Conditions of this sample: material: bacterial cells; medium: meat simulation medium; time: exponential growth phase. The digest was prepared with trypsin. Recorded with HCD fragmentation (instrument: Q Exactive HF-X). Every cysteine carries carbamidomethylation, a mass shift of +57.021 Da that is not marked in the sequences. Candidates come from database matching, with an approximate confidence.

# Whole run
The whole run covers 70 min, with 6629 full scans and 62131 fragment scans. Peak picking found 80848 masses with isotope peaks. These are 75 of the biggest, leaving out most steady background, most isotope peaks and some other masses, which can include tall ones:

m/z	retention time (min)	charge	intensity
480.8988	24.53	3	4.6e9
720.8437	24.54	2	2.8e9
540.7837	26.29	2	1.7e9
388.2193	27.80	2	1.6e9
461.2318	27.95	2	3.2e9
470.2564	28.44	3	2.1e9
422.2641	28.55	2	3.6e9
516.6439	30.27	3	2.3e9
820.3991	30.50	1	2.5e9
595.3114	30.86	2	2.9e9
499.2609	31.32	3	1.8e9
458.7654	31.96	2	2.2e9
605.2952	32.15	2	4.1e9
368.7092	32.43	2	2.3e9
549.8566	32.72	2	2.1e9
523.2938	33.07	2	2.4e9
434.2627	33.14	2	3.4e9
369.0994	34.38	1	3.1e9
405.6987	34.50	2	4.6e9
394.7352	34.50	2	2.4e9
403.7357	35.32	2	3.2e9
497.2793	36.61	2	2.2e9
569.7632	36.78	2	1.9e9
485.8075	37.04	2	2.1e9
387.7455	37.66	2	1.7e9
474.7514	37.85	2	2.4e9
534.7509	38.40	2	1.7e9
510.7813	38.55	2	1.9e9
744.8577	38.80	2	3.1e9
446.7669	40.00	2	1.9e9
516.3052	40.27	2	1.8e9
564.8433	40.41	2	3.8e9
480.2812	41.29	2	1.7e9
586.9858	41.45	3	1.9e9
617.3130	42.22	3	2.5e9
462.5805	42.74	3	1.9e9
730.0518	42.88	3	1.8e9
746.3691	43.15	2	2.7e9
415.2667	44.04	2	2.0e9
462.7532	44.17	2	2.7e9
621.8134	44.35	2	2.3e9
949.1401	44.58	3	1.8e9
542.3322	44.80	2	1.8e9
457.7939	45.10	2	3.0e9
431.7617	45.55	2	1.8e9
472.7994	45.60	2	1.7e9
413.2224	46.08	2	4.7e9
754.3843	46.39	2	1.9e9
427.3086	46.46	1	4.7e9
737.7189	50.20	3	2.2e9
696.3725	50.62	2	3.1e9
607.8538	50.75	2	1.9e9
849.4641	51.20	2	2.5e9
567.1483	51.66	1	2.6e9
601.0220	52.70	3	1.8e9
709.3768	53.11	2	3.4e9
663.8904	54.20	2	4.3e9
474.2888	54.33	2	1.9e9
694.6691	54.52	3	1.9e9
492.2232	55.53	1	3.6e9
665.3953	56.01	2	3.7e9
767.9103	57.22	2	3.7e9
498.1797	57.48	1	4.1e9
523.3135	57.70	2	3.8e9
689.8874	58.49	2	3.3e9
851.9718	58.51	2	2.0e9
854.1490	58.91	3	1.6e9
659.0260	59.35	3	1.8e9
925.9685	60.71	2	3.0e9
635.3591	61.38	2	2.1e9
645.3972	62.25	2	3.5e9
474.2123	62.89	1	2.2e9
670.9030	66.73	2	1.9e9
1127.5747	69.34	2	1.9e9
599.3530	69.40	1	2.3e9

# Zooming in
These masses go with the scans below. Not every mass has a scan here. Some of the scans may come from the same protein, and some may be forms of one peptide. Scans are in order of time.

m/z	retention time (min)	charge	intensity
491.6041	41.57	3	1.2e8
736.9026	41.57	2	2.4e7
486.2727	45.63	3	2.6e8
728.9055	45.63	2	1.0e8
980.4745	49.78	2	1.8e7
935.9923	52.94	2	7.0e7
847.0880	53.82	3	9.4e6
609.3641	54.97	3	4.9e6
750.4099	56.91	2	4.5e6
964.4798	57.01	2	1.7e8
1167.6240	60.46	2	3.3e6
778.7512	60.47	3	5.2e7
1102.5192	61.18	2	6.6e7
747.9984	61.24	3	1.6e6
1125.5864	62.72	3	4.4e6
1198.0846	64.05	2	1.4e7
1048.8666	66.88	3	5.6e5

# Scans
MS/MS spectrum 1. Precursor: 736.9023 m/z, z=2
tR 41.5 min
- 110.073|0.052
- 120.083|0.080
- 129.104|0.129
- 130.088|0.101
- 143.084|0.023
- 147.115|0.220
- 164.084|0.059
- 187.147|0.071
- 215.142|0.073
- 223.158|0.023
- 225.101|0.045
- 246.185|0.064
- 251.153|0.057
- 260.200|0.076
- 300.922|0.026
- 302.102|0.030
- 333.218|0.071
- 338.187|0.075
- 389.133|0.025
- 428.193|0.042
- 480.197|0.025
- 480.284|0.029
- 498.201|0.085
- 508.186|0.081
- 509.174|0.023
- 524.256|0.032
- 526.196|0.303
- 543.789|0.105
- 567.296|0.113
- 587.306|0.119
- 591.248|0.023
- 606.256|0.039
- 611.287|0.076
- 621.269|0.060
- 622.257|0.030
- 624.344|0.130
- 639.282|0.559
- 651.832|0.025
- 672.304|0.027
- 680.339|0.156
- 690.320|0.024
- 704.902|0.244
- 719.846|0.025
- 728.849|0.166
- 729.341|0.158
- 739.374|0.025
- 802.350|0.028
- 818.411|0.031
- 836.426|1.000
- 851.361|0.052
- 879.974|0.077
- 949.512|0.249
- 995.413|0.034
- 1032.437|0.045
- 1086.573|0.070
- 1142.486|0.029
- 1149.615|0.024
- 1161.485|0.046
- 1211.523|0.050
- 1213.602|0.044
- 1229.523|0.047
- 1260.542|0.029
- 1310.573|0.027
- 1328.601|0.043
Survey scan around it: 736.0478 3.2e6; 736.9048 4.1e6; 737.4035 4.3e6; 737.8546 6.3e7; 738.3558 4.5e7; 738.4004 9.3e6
Peptide: AAEM(+15.99)LGRPLEELK [strong]
From: Acetate kinase (ackA, A0AAW9K028)
Ions assigned: 130.088 (y1-NH3), 143.084 (b2), 147.115 (y1), 260.200 (y2), 1213.602 (b11)

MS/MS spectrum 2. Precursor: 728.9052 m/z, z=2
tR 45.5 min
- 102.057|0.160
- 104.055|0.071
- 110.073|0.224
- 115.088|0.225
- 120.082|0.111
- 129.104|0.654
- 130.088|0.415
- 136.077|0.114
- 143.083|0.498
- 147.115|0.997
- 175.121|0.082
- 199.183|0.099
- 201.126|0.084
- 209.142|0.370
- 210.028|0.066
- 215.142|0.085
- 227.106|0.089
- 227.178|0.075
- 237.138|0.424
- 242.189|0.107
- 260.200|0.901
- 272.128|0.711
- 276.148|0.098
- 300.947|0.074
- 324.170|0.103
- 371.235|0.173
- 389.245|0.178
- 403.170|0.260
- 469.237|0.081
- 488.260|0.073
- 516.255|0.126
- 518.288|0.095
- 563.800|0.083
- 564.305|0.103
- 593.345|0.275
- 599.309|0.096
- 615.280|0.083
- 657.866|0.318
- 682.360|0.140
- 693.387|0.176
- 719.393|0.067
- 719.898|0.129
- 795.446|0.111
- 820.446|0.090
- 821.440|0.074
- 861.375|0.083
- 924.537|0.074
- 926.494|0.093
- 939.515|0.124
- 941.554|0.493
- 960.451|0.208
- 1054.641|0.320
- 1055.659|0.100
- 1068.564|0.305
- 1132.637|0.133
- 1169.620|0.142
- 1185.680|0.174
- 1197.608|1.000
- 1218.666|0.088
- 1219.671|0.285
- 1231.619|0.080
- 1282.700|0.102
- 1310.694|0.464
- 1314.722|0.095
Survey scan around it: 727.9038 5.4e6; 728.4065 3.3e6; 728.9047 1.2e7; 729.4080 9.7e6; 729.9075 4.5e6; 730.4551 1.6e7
Compared with scan 1, this peptide measures about 15.99 Da lighter. Shared peaks include scan 1's b2, y1 and y2. Shifted by that mass: scan 1's b11 to 1197.608.
Peptide: AAEMLGRPLEELK [very strong]
From: Acetate kinase (ackA, A0AAW9K028)
Ions assigned: 102.057 (imm(E)), 104.055 (imm(M)), 115.088 (a2), 129.104 (y1-H2O), 130.088 (y1-NH3), 143.083 (b2), 147.115 (y1), 242.189 (y2-H2O), 260.200 (y2), 272.128 (b3), 371.235 (y3-H2O), 389.245 (y3), 403.170 (b4), 469.237 (internal PLEE), 488.260 (a5), 516.255 (b5), 518.288 (y4), 593.345 (y10++), 599.309 (b11++), 657.866 (y11++), 693.387 (y12++), 719.898 (p-H2O++), 939.515 (b9), 941.554 (y8), 1054.641 (y9), 1068.564 (b10), 1169.620 (a11), 1185.680 (y10), 1197.608 (b11), 1282.700 (a12), 1310.694 (b12), 1314.722 (y11)

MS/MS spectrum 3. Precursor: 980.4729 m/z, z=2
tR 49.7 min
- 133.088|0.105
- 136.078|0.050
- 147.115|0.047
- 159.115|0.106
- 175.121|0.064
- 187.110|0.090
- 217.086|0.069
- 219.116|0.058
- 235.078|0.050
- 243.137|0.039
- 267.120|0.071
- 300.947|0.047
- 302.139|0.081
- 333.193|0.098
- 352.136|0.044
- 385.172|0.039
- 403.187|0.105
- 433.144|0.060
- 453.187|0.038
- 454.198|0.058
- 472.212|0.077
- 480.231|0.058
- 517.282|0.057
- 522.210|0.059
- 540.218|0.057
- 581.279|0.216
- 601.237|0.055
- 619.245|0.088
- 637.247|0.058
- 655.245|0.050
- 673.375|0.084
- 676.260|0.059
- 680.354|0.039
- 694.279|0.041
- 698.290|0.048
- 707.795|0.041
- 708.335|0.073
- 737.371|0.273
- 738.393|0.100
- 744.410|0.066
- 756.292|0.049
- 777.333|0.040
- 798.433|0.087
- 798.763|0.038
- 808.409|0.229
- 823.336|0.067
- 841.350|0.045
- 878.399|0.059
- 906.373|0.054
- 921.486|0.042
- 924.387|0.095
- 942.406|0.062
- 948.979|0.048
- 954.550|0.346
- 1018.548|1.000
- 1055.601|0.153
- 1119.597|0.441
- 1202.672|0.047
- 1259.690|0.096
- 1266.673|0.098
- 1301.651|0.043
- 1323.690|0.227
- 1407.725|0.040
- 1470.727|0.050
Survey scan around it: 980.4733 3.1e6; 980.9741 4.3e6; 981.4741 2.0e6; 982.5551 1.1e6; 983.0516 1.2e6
Peptide: SVDTSM(+15.99)GFTPLAGVTM(+15.99)GTR [very strong]
From: Acetate kinase (ackA, A0AAW9K028)
Ions assigned: 159.115 (a2), 175.121 (y1), 187.110 (b2), 217.086 (internal DT), 235.078 (internal SM(+15.99)), 302.139 (b3), 333.193 (y3), 352.136 (internal M(+15.99)GF), 403.187 (b4), 453.187 (internal M(+15.99)GFT), 472.212 (b5-H2O), 480.231 (y4), 517.282 (y5-CH4SO), 581.279 (y5), 619.245 (b6-H2O), 673.375 (y7-CH4SO), 680.354 (y6), 694.279 (b7), 737.371 (y7), 744.410 (y8-CH4SO), 808.409 (y8), 823.336 (b8-H2O), 841.350 (b8), 878.399 (b9-CH4SO), 921.486 (y9), 924.387 (b9-H2O), 942.406 (b9), 954.550 (y10-CH4SO), 1018.548 (y10), 1055.601 (y11-CH4SO), 1119.597 (y11), 1202.672 (y12-CH4SO), 1259.690 (y13-CH4SO), 1266.673 (y12), 1323.690 (y13), 1470.727 (y14)

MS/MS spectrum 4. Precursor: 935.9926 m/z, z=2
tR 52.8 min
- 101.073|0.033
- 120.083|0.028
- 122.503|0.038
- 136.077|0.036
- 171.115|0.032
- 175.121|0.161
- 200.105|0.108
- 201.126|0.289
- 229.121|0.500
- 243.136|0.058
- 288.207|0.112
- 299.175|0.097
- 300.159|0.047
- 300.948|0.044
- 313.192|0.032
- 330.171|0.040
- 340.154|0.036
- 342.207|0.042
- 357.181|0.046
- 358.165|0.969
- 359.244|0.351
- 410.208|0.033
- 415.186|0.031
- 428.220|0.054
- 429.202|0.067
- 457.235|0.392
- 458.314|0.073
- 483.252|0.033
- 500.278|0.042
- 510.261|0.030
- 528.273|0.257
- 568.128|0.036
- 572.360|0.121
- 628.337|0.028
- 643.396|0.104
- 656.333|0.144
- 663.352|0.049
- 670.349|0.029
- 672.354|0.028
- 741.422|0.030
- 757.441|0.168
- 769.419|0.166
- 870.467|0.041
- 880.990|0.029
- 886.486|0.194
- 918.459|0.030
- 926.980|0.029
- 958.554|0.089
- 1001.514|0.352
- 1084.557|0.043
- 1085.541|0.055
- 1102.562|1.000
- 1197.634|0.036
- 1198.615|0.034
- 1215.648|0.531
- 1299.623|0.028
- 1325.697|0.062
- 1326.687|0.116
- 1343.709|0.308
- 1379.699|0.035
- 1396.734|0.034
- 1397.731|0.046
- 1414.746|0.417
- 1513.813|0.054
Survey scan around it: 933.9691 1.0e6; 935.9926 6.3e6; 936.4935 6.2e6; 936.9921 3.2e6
Peptide: DLEVAQLTDENANVALR [very strong]
From: Acetate kinase (ackA, A0AAW9K028)
Ions assigned: 101.073 (imm(Q)), 171.115 (internal VA), 175.121 (y1), 200.105 (internal AQ), 201.126 (a2), 229.121 (b2), 243.136 (internal LE), 288.207 (y2), 299.175 (internal VAQ), 300.159 (internal EVA), 313.192 (internal AQL), 330.171 (a3), 340.154 (b3-H2O), 342.207 (internal LEV), 358.165 (b3), 359.244 (y3), 428.220 (internal EVAQ), 457.235 (b4), 458.314 (y4), 500.278 (a5), 510.261 (b5-H2O), 528.273 (b5), 572.360 (y5), 628.337 (a6), 643.396 (y6), 656.333 (b6), 663.352 (y12-H2O++), 672.354 (y12++), 741.422 (a7), 757.441 (y7), 769.419 (b7), 870.467 (b8), 886.486 (y8), 926.980 (p-H2O++), 1001.514 (y9), 1084.557 (y10-H2O), 1085.541 (y10-NH3), 1102.562 (y10), 1197.634 (y11-H2O), 1198.615 (y11-NH3), 1215.648 (y11), 1299.623 (b12), 1325.697 (y12-H2O), 1326.687 (y12-NH3), 1343.709 (y12), 1396.734 (y13-H2O), 1397.731 (y13-NH3), 1414.746 (y13), 1513.813 (y14)

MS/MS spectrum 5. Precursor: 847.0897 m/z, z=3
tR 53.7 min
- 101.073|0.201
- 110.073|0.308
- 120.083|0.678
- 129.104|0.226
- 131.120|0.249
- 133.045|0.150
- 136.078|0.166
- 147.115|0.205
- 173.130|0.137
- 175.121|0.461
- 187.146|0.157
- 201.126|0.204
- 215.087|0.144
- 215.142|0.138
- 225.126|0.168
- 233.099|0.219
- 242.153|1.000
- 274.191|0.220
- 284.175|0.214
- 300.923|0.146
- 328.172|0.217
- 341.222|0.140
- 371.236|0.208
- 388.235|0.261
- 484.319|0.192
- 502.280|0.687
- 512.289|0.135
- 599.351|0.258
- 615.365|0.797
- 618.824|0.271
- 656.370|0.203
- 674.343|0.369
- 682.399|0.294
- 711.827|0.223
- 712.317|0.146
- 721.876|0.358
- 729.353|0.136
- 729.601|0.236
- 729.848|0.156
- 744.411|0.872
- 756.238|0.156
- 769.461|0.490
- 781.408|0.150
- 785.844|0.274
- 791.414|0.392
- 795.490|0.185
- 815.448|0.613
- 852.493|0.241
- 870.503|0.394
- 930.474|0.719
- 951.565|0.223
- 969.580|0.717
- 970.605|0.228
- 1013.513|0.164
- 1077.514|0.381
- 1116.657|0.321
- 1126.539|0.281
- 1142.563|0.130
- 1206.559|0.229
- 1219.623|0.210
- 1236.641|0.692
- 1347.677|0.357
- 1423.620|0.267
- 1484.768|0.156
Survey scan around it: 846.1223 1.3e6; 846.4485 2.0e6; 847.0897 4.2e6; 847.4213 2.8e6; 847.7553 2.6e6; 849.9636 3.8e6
Peptide: KEIIDGITVFGCEM(+15.99)DAELNNVR [very strong]
From: Acetate kinase (ackA, A0AAW9K028)
Ions assigned: 120.083 (imm(F)), 133.045 (imm(C(cam))), 173.130 (internal TV-CO), 175.121 (y1), 187.146 (internal IT-CO), 201.126 (internal TV), 215.142 (internal IT), 274.191 (y2), 371.236 (b3), 388.235 (y3), 484.319 (b4), 502.280 (y4), 599.351 (b5), 615.365 (y5), 656.370 (b6), 712.317 (y12++), 744.411 (y6), 769.461 (b7), 785.844 (y13++), 815.448 (y7), 852.493 (b8-H2O), 870.503 (b8), 930.474 (y8), 951.565 (b9-H2O), 969.580 (b9), 1013.513 (y9-CH4SO), 1077.514 (y9), 1142.563 (y10-CH4SO), 1206.559 (y10), 1423.620 (y12)

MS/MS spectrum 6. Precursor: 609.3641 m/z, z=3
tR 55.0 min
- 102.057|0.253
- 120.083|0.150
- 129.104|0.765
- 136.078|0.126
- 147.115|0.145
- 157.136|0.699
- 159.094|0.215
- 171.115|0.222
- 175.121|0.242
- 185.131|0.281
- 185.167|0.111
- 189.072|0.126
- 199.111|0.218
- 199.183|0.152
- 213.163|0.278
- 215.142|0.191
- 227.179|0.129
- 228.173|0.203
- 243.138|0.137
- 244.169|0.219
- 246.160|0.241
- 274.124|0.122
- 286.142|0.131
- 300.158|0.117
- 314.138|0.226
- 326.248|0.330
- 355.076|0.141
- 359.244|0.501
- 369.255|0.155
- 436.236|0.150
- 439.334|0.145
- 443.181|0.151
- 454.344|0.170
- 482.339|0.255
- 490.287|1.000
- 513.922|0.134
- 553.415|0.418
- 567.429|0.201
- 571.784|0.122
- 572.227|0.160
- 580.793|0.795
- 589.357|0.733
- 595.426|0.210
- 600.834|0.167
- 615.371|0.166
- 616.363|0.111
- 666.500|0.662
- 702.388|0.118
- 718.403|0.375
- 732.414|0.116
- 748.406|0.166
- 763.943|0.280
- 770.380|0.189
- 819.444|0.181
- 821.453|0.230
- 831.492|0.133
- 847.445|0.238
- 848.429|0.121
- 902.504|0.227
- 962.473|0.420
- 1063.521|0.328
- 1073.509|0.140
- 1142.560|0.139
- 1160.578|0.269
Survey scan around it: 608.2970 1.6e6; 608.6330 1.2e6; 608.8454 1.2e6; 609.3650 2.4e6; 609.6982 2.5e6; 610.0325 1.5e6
Peptide: VKVLLIPTDEEVMIAR [very strong]
From: Acetate kinase (ackA, A0AAW9K028)
Ions assigned: 102.057 (imm(E)), 157.136 (internal IA-CO), 171.115 (internal PT-CO), 175.121 (y1), 185.131 (internal IA), 185.167 (internal VL-CO), 199.111 (internal PT), 199.183 (internal LL-CO), 213.163 (internal VL), 227.179 (internal LL), 228.173 (b2), 246.160 (y2), 314.138 (internal PTD), 326.248 (internal VLL), 359.244 (y3), 439.334 (internal VLLI), 443.181 (internal PTDE), 454.344 (internal KVLL), 490.287 (y4), 553.415 (b5), 571.784 (y10-H2O++), 572.227 (internal PTDEE), 580.793 (y10++), 589.357 (y5), 666.500 (b6), 718.403 (y6), 847.445 (y7), 962.473 (y8), 1063.521 (y9), 1142.560 (y10-H2O), 1160.578 (y10)

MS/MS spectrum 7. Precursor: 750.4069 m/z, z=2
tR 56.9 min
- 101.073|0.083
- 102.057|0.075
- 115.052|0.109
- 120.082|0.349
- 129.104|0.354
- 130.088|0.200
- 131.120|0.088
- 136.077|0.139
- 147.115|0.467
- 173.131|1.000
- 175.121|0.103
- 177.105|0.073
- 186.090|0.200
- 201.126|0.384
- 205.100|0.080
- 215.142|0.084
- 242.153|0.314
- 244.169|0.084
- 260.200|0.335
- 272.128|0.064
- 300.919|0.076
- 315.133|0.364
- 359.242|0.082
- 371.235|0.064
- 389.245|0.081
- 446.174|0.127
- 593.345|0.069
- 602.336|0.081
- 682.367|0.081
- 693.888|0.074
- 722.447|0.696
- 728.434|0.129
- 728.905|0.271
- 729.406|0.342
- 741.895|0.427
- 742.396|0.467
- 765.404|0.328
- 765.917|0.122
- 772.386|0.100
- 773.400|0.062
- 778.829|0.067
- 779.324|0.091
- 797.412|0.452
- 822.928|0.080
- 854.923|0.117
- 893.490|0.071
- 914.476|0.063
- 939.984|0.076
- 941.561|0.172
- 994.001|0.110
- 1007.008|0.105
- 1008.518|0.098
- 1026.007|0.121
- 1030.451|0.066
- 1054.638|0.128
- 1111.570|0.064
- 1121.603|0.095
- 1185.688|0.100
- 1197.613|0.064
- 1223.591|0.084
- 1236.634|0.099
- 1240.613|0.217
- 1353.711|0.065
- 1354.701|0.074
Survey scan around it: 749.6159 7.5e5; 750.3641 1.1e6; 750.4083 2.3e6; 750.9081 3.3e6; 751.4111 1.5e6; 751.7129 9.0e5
Relative to scan 2, this peptide measures about 43.00 Da heavier. Recurring here: that scan's y1, y2, y3, y8, y9, y10 and y10++. Shifted by that mass: scan 2's b2 to 186.090, b3 to 315.133, b4 to 446.174, b10 to 1111.570, b11 to 1240.613.
Peptide: (+43.01)-AAEMLGRPLEELK [strong]
From: Acetate kinase (ackA, A0AAW9K028)
Ions assigned: 102.057 (imm(E)), 115.052 (b1), 129.104 (y1-H2O), 130.088 (y1-NH3), 147.115 (y1), 186.090 (b2), 260.200 (y2), 315.133 (b3), 371.235 (y3-H2O), 389.245 (y3), 446.174 (b4), 593.345 (y10++), 728.434 (y6), 741.895 (p-NH3++), 742.396 (p-NH3++ iso1), 772.386 (b7), 941.561 (y8), 1054.638 (y9), 1111.570 (b10), 1185.688 (y10), 1223.591 (b11-NH3), 1240.613 (b11), 1353.711 (b12)

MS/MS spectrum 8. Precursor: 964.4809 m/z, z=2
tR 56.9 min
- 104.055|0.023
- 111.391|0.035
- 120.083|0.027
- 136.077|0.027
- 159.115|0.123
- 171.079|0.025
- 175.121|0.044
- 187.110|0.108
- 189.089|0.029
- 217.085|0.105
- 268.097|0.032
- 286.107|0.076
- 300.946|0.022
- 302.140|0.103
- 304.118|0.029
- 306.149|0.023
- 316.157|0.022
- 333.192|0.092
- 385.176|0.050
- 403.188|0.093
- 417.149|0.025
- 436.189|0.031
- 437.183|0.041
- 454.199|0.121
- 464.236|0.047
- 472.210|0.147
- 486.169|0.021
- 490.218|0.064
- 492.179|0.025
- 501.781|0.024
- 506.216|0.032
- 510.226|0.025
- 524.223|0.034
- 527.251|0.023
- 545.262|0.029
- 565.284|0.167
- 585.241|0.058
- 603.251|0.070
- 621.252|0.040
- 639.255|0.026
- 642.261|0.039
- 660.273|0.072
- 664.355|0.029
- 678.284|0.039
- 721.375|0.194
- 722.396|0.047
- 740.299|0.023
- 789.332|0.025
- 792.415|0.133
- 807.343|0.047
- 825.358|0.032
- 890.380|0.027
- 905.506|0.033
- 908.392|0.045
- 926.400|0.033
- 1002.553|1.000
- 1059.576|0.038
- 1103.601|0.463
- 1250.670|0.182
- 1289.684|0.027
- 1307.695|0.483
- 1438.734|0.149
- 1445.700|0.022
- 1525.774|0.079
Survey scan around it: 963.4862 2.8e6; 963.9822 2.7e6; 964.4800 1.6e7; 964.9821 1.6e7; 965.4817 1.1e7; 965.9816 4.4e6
Against scan 3, the neutral mass is about 31.98 Da lighter. The peaks in common include that scan's b2, b3, b4, y1 and y3. Shifted by that mass: that scan's y14 to 1438.734.
Peptide: SVDTSMGFTPLAGVTMGTR [very strong]
From: Acetate kinase (ackA, A0AAW9K028)
Ions assigned: 104.055 (imm(M)), 120.083 (imm(F)), 159.115 (a2), 171.079 (internal TS-H2O), 175.121 (y1), 187.110 (b2), 189.089 (internal TS), 217.085 (internal DT), 286.107 (internal DTS-H2O), 302.140 (b3), 304.118 (internal DTS), 306.149 (internal GFT), 316.157 (internal VDT), 333.192 (y3), 385.176 (b4-H2O), 403.188 (b4), 464.236 (y4), 472.210 (b5-H2O), 490.218 (b5), 501.781 (y10++), 565.284 (y5), 603.251 (b6-H2O), 660.273 (b7-H2O), 664.355 (y6), 678.284 (b7), 721.375 (y7), 792.415 (y8), 807.343 (b8-H2O), 825.358 (b8), 905.506 (y9), 908.392 (b9-H2O), 926.400 (b9), 1002.553 (y10), 1103.601 (y11), 1250.670 (y12), 1289.684 (y13-H2O), 1307.695 (y13), 1438.734 (y14), 1525.774 (y15)

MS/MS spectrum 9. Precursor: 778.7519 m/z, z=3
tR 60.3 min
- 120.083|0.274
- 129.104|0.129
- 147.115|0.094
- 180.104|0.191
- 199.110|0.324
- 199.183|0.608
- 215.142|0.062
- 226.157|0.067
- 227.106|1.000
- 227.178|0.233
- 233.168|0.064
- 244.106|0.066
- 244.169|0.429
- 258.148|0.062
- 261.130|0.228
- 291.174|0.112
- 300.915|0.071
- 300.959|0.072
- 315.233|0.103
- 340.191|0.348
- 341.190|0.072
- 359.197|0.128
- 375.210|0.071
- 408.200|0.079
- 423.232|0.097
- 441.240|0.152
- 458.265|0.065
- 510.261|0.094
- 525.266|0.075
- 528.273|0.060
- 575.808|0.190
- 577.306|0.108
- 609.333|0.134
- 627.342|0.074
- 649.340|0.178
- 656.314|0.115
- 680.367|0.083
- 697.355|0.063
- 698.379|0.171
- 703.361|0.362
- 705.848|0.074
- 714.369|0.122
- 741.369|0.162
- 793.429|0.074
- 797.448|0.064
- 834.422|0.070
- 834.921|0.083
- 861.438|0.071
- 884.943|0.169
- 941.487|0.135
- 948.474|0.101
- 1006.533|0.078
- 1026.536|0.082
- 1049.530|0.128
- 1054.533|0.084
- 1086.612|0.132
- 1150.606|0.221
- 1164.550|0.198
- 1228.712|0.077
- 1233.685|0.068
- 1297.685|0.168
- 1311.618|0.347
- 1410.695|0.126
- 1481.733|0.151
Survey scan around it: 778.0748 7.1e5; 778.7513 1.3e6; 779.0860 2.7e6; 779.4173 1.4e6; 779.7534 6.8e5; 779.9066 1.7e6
Peptide: LLPEITSVAVFDTSFHTTMPK [very strong]
From: Acetate kinase (ackA, A0AAW9K028)
Ions assigned: 120.083 (imm(F)), 129.104 (y1-H2O), 147.115 (y1), 199.183 (a2), 226.157 (y2-H2O), 227.178 (b2), 244.169 (y2), 258.148 (internal SVA), 340.191 (internal LPE), 359.197 (internal TSVA), 375.210 (y3), 441.240 (internal PEIT), 525.266 (y9++), 528.273 (internal PEITS), 577.306 (y5), 627.342 (internal PEITSV), 656.314 (y11++), 703.361 (y19+++), 705.848 (y12++), 714.369 (y6), 741.369 (y13++), 834.422 (y15++), 834.921 (y15++ iso1), 861.438 (y7), 884.943 (y16++), 941.487 (y17++), 948.474 (y8), 1049.530 (y9), 1054.533 (y19++), 1164.550 (y10), 1311.618 (y11), 1410.695 (y12), 1481.733 (y13)
Further peaks fit a co-eluting peptide: IM(+15.99)FPM(+15.99)IATLGEFR [z=2] - 261.130 (b2), 408.200 (b3), 793.429 (y7), 1150.606 (y10), 1297.685 (y11)

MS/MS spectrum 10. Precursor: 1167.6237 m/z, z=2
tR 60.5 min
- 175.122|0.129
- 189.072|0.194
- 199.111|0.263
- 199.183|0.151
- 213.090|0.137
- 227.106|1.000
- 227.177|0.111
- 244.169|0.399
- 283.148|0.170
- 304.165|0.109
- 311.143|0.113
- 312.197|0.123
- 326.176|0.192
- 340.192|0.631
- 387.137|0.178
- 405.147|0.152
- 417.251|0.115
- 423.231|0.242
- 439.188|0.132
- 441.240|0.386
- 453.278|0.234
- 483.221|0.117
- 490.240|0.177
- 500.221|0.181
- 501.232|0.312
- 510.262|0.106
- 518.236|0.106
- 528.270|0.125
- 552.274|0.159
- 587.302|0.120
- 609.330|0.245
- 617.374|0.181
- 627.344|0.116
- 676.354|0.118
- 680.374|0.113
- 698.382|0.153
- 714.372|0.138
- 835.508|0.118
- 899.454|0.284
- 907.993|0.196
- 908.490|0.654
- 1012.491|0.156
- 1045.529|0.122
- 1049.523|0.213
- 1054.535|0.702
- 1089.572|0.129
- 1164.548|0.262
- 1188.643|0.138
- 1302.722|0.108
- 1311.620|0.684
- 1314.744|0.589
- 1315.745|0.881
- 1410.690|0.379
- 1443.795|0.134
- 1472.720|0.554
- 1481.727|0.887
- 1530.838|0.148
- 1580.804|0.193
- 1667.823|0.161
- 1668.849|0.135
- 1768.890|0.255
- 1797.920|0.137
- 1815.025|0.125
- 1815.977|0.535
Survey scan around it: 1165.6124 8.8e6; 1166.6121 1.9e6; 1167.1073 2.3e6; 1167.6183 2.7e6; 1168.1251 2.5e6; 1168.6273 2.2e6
The same neutral mass as scan 9, in a different charge state and at about the same time. Recurring here: scan 9's y2, y6, y9, y10, y11, y12, y13 and y19++.
Peptide: LLPEITSVAVFDTSFHTTMPK [very strong]
From: Acetate kinase (ackA, A0AAW9K028)
Ions assigned: 199.183 (a2), 227.177 (b2), 244.169 (y2), 340.192 (internal LPE), 441.240 (internal PEIT), 453.278 (b4), 528.270 (internal PEITS), 627.344 (internal PEITSV), 714.372 (y6), 835.508 (b8-H2O), 1045.529 (y19-H2O++), 1049.523 (y9), 1054.535 (y19++), 1164.548 (y10), 1311.620 (y11), 1410.690 (y12), 1481.727 (y13), 1580.804 (y14), 1667.823 (y15), 1768.890 (y16)

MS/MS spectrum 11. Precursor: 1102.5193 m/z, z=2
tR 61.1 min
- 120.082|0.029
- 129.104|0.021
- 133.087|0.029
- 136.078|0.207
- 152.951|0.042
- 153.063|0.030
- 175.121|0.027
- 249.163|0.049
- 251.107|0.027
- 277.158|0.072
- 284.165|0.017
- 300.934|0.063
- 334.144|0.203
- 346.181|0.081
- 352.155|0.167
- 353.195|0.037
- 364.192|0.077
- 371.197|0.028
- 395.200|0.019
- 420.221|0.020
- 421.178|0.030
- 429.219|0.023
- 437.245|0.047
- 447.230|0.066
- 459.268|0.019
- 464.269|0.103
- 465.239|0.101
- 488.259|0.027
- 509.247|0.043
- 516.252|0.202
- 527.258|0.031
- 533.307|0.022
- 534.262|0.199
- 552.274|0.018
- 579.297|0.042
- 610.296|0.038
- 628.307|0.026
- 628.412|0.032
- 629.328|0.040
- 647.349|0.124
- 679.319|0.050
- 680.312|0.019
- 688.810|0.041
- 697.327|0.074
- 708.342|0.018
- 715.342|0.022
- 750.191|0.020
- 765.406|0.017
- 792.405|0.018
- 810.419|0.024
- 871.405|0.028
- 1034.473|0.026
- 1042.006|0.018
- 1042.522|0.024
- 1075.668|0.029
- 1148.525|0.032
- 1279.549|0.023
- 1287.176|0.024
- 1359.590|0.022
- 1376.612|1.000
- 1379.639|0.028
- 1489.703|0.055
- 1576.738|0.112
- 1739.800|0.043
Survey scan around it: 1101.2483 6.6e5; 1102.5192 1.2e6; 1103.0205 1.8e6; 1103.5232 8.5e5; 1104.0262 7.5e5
Peptide: TSYLYSIPMNYYEDFAAR [very strong]
From: Acetate kinase (ackA, A0AAW9K028)
Ions assigned: 120.082 (imm(F)), 136.078 (imm(Y)), 175.121 (y1), 249.163 (internal YL-CO), 251.107 (internal SY), 277.158 (internal YL), 334.144 (b3-H2O), 346.181 (internal SYL-H2O), 352.155 (b3), 364.192 (internal SYL), 437.245 (a4), 447.230 (b4-H2O), 464.269 (y4), 465.239 (b4), 527.258 (internal SYLY), 579.297 (y5), 610.296 (b5-H2O), 628.307 (b5), 688.810 (y11++), 697.327 (b6-H2O), 708.342 (y6), 715.342 (b6), 810.419 (b7-H2O), 871.405 (y7), 1034.473 (y8), 1148.525 (y9), 1279.549 (y10), 1359.590 (y11-NH3), 1376.612 (y11), 1489.703 (y12), 1576.738 (y13), 1739.800 (y14)

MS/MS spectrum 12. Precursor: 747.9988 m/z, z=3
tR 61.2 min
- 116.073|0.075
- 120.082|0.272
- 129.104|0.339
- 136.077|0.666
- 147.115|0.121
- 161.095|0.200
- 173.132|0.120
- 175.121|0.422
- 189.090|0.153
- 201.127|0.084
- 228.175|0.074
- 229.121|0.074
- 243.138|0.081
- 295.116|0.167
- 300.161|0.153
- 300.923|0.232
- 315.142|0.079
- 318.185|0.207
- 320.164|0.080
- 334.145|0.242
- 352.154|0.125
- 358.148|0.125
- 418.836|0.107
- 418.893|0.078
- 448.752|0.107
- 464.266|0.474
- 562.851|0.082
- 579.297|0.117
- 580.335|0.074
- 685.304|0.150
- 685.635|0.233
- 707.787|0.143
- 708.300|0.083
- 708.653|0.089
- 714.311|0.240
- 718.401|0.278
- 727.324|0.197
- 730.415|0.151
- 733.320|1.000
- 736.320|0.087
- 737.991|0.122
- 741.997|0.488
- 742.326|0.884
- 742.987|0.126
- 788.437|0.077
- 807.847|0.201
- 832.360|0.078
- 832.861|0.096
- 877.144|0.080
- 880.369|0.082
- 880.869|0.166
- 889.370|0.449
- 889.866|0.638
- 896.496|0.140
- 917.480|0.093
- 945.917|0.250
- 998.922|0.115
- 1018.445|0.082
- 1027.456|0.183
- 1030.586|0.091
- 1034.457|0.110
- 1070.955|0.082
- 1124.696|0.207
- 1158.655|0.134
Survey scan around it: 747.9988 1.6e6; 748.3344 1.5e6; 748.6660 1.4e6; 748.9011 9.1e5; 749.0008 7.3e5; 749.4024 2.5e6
Compared with scan 11, the neutral mass is about 37.95 Da heavier. The peaks in common include that scan's b3, y1, y4 and y5. Shifted by that mass, divided by the ion's charge: scan 11's y11++ to 707.787.
Peptide: TSYLYSIPMNYYEDFAAR, carrying a calcium ion in place of two protons (+37.947 Da) at an undetermined site [strong]
From: Acetate kinase (ackA, A0AAW9K028)
Ions assigned: 120.082 (imm(F)), 136.077 (imm(Y)), 161.095 (a2), 173.132 (internal SI-CO), 175.121 (y1), 189.090 (b2), 201.127 (internal SI), 300.161 (y3-NH3), 334.145 (b3-H2O), 352.154 (b3), 464.266 (y4), 579.297 (y5), 685.304 (y16+++), 685.635 (y16+++ iso1), 707.787 (y11++), 714.311 (y17+++), 741.997 (p-H2O+++), 742.326 (p-NH3+++), 807.847 (y13++), 880.369 (y14-H2O++), 880.869 (y14-NH3++), 889.370 (y14++), 889.866 (y14++ iso1), 945.917 (y15++), 1018.445 (y16-H2O++), 1027.456 (y16++), 1070.955 (y17++)

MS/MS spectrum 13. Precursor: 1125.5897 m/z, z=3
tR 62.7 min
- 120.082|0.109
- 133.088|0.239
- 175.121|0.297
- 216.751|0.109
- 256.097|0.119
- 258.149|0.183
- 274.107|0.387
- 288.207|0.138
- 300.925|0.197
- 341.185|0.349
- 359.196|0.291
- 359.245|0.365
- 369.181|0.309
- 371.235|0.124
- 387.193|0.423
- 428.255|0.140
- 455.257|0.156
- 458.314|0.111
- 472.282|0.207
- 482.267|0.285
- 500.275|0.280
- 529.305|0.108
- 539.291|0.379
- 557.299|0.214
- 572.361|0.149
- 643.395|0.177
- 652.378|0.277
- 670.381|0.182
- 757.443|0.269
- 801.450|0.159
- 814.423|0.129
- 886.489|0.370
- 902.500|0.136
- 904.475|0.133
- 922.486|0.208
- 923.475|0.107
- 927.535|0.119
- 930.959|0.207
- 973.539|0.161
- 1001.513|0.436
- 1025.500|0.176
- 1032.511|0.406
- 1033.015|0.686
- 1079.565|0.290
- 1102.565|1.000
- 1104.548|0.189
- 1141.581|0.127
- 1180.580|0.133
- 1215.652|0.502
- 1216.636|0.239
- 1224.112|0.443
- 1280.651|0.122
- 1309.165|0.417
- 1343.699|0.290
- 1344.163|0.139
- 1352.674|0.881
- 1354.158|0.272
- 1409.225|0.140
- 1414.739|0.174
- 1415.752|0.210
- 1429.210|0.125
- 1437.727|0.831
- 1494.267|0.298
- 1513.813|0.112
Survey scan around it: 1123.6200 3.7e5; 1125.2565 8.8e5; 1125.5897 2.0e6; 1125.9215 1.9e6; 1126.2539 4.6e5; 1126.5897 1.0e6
Peptide: ESGLLGLSGISSDMRDLEVAQLTDENANVALR as its M+1 isotope [very strong]
From: Acetate kinase (ackA, A0AAW9K028)
Ions assigned: 175.121 (y1), 256.097 (b3-H2O), 258.149 (internal SGL), 274.107 (b3), 288.207 (y2), 359.196 (a4), 359.245 (y3), 369.181 (b4-H2O), 371.235 (internal SGLL), 387.193 (b4), 458.314 (y4), 472.282 (a5), 482.267 (b5-H2O), 500.275 (b5), 529.305 (a6), 539.291 (b6-H2O), 557.299 (b6), 572.361 (y5), 643.395 (y6), 652.378 (b7-H2O), 670.381 (b7), 757.443 (y7), 886.489 (y8), 927.535 (b10), 930.959 (b18++), 1001.513 (y9), 1079.565 (y19++), 1102.565 (y10), 1180.580 (y21++), 1215.652 (y11), 1216.636 (b13), 1224.112 (y22++), 1280.651 (y23++), 1309.165 (y24++), 1343.699 (y12), 1344.163 (y25-NH3++), 1352.674 (y25++), 1409.225 (y26++), 1414.739 (y13), 1415.752 (y13 iso1), 1429.210 (y27-NH3++), 1437.727 (y27++), 1494.267 (y28++), 1513.813 (y14)

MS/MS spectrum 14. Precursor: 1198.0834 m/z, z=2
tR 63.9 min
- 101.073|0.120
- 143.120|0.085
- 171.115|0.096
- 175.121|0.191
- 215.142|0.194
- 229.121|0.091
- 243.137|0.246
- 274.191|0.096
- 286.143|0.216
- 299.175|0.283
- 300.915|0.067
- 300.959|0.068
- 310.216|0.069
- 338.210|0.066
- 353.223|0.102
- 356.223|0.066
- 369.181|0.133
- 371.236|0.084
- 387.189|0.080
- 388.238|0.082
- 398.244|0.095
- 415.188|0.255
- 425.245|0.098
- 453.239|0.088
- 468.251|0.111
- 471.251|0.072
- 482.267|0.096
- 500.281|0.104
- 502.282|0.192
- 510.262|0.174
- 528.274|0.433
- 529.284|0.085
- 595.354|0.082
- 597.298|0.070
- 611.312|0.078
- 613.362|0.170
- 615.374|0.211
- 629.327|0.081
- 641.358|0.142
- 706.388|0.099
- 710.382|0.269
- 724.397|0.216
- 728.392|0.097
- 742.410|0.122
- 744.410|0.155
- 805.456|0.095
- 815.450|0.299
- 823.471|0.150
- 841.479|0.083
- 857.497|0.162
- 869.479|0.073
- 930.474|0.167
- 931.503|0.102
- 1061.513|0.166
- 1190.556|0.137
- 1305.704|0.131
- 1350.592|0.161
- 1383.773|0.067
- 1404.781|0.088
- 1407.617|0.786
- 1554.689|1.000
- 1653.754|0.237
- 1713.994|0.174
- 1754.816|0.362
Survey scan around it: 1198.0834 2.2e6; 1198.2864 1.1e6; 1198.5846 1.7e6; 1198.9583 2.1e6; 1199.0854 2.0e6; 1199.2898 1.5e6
Compared with scan 5, the neutral mass is about 144.10 Da lighter. Recurring here: that scan's y1, y2, y3, y4, y6, y7 and y8.
Peptide: EIIDGITVFGCEMDAELNNVR [very strong]
From: Acetate kinase (ackA, A0AAW9K028)
Ions assigned: 143.120 (internal GI-CO), 171.115 (internal GI), 175.121 (y1), 215.142 (a2), 229.121 (internal ID), 243.137 (b2), 274.191 (y2), 286.143 (internal IDG), 338.210 (b3-H2O), 356.223 (b3), 371.236 (internal GITV), 387.189 (internal DGIT), 388.238 (y3), 453.239 (b4-H2O), 471.251 (b4), 500.281 (a5), 502.282 (y4), 510.262 (b5-H2O), 528.274 (b5), 613.362 (a6), 641.358 (b6), 724.397 (b7-H2O), 742.410 (b7), 744.410 (y6), 815.450 (y7), 823.471 (b8-H2O), 841.479 (b8), 930.474 (y8), 1061.513 (y9), 1190.556 (y10), 1350.592 (y11), 1407.617 (y12), 1554.689 (y13), 1653.754 (y14), 1754.816 (y15)

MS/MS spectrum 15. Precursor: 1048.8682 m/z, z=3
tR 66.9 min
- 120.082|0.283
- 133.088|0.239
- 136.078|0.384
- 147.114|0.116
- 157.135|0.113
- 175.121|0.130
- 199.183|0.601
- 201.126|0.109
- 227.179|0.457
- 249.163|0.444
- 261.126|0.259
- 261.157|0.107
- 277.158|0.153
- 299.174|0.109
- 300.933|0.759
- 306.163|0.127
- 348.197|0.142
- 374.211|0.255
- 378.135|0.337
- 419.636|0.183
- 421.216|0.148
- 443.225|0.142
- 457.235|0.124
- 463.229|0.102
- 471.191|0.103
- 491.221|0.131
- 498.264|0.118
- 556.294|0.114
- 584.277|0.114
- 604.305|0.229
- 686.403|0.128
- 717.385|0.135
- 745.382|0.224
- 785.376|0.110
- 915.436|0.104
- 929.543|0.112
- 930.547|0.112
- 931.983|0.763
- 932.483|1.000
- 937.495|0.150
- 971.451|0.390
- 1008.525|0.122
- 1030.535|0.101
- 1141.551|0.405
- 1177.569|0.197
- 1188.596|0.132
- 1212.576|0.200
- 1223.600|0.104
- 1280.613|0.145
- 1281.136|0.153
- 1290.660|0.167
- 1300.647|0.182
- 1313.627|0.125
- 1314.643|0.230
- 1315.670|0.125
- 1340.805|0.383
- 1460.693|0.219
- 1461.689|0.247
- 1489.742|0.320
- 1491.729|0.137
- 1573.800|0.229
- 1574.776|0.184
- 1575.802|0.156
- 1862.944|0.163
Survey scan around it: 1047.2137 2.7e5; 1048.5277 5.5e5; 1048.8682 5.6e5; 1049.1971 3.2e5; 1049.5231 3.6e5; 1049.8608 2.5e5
Peptide: YIGSYIATMNGVDAIIFTAGIGENDIHMR as its M+2 isotope [strong]; alternatively YIGSYIATMN(+0.98)GVDAIIFTAGIGENDIHMR as its M+1 isotope [very weak]
A deamidated peptide is hard to tell from a heavier isotope of the unmodified one.
From: Acetate kinase (ackA, A0AAW9K028)
Ions assigned, assuming the first: 120.082 (imm(F)), 136.078 (imm(Y)), 175.121 (y1), 249.163 (a2), 277.158 (b2), 299.174 (internal AGIG), 306.163 (y2), 348.197 (internal YIA), 421.216 (b4), 443.225 (y3), 556.294 (y4), 584.277 (b5), 785.376 (y6), 971.451 (y8), 1141.551 (y10), 1212.576 (y11), 1223.600 (y23++), 1313.627 (y12), 1460.693 (y13), 1461.689 (y13 iso1), 1573.800 (y14)

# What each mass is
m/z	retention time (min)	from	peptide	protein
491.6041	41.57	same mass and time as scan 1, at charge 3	AAEM(+15.99)LGRPLEELK	ackA
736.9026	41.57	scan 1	AAEM(+15.99)LGRPLEELK	ackA
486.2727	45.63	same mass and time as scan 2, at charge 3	AAEMLGRPLEELK	ackA
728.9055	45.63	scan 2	AAEMLGRPLEELK	ackA
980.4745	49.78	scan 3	SVDTSM(+15.99)GFTPLAGVTM(+15.99)GTR	ackA
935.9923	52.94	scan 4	DLEVAQLTDENANVALR	ackA
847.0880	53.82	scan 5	KEIIDGITVFGCEM(+15.99)DAELNNVR	ackA
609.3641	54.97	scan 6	VKVLLIPTDEEVMIAR	ackA
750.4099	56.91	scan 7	(+43.01)-AAEMLGRPLEELK	ackA
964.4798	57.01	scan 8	SVDTSMGFTPLAGVTMGTR	ackA
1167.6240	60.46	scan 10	LLPEITSVAVFDTSFHTTMPK	ackA
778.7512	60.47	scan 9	LLPEITSVAVFDTSFHTTMPK	ackA
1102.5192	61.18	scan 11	TSYLYSIPMNYYEDFAAR	ackA
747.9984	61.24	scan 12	TSYLYSIPMNYYEDFAAR plus a calcium ion in place of two protons (+37.947 Da), site not determined	ackA
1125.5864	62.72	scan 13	ESGLLGLSGISSDMRDLEVAQLTDENANVALR as its M+1 isotope	ackA
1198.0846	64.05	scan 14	EIIDGITVFGCEMDAELNNVR	ackA
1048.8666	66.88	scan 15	YIGSYIATMNGVDAIIFTAGIGENDIHMR as its M+2 isotope	ackA

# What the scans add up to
- Scans 1, 2, 3, 4, 5, 6, 7, 8, 9, 10, 11, 12, 13, 14 and 15: 10 peptides of Acetate kinase (ackA, A0AAW9K028). These scans cover residues 136-174, 190-202, 222-240, 271-302, 311-361 and 374-389 of its 396 residues.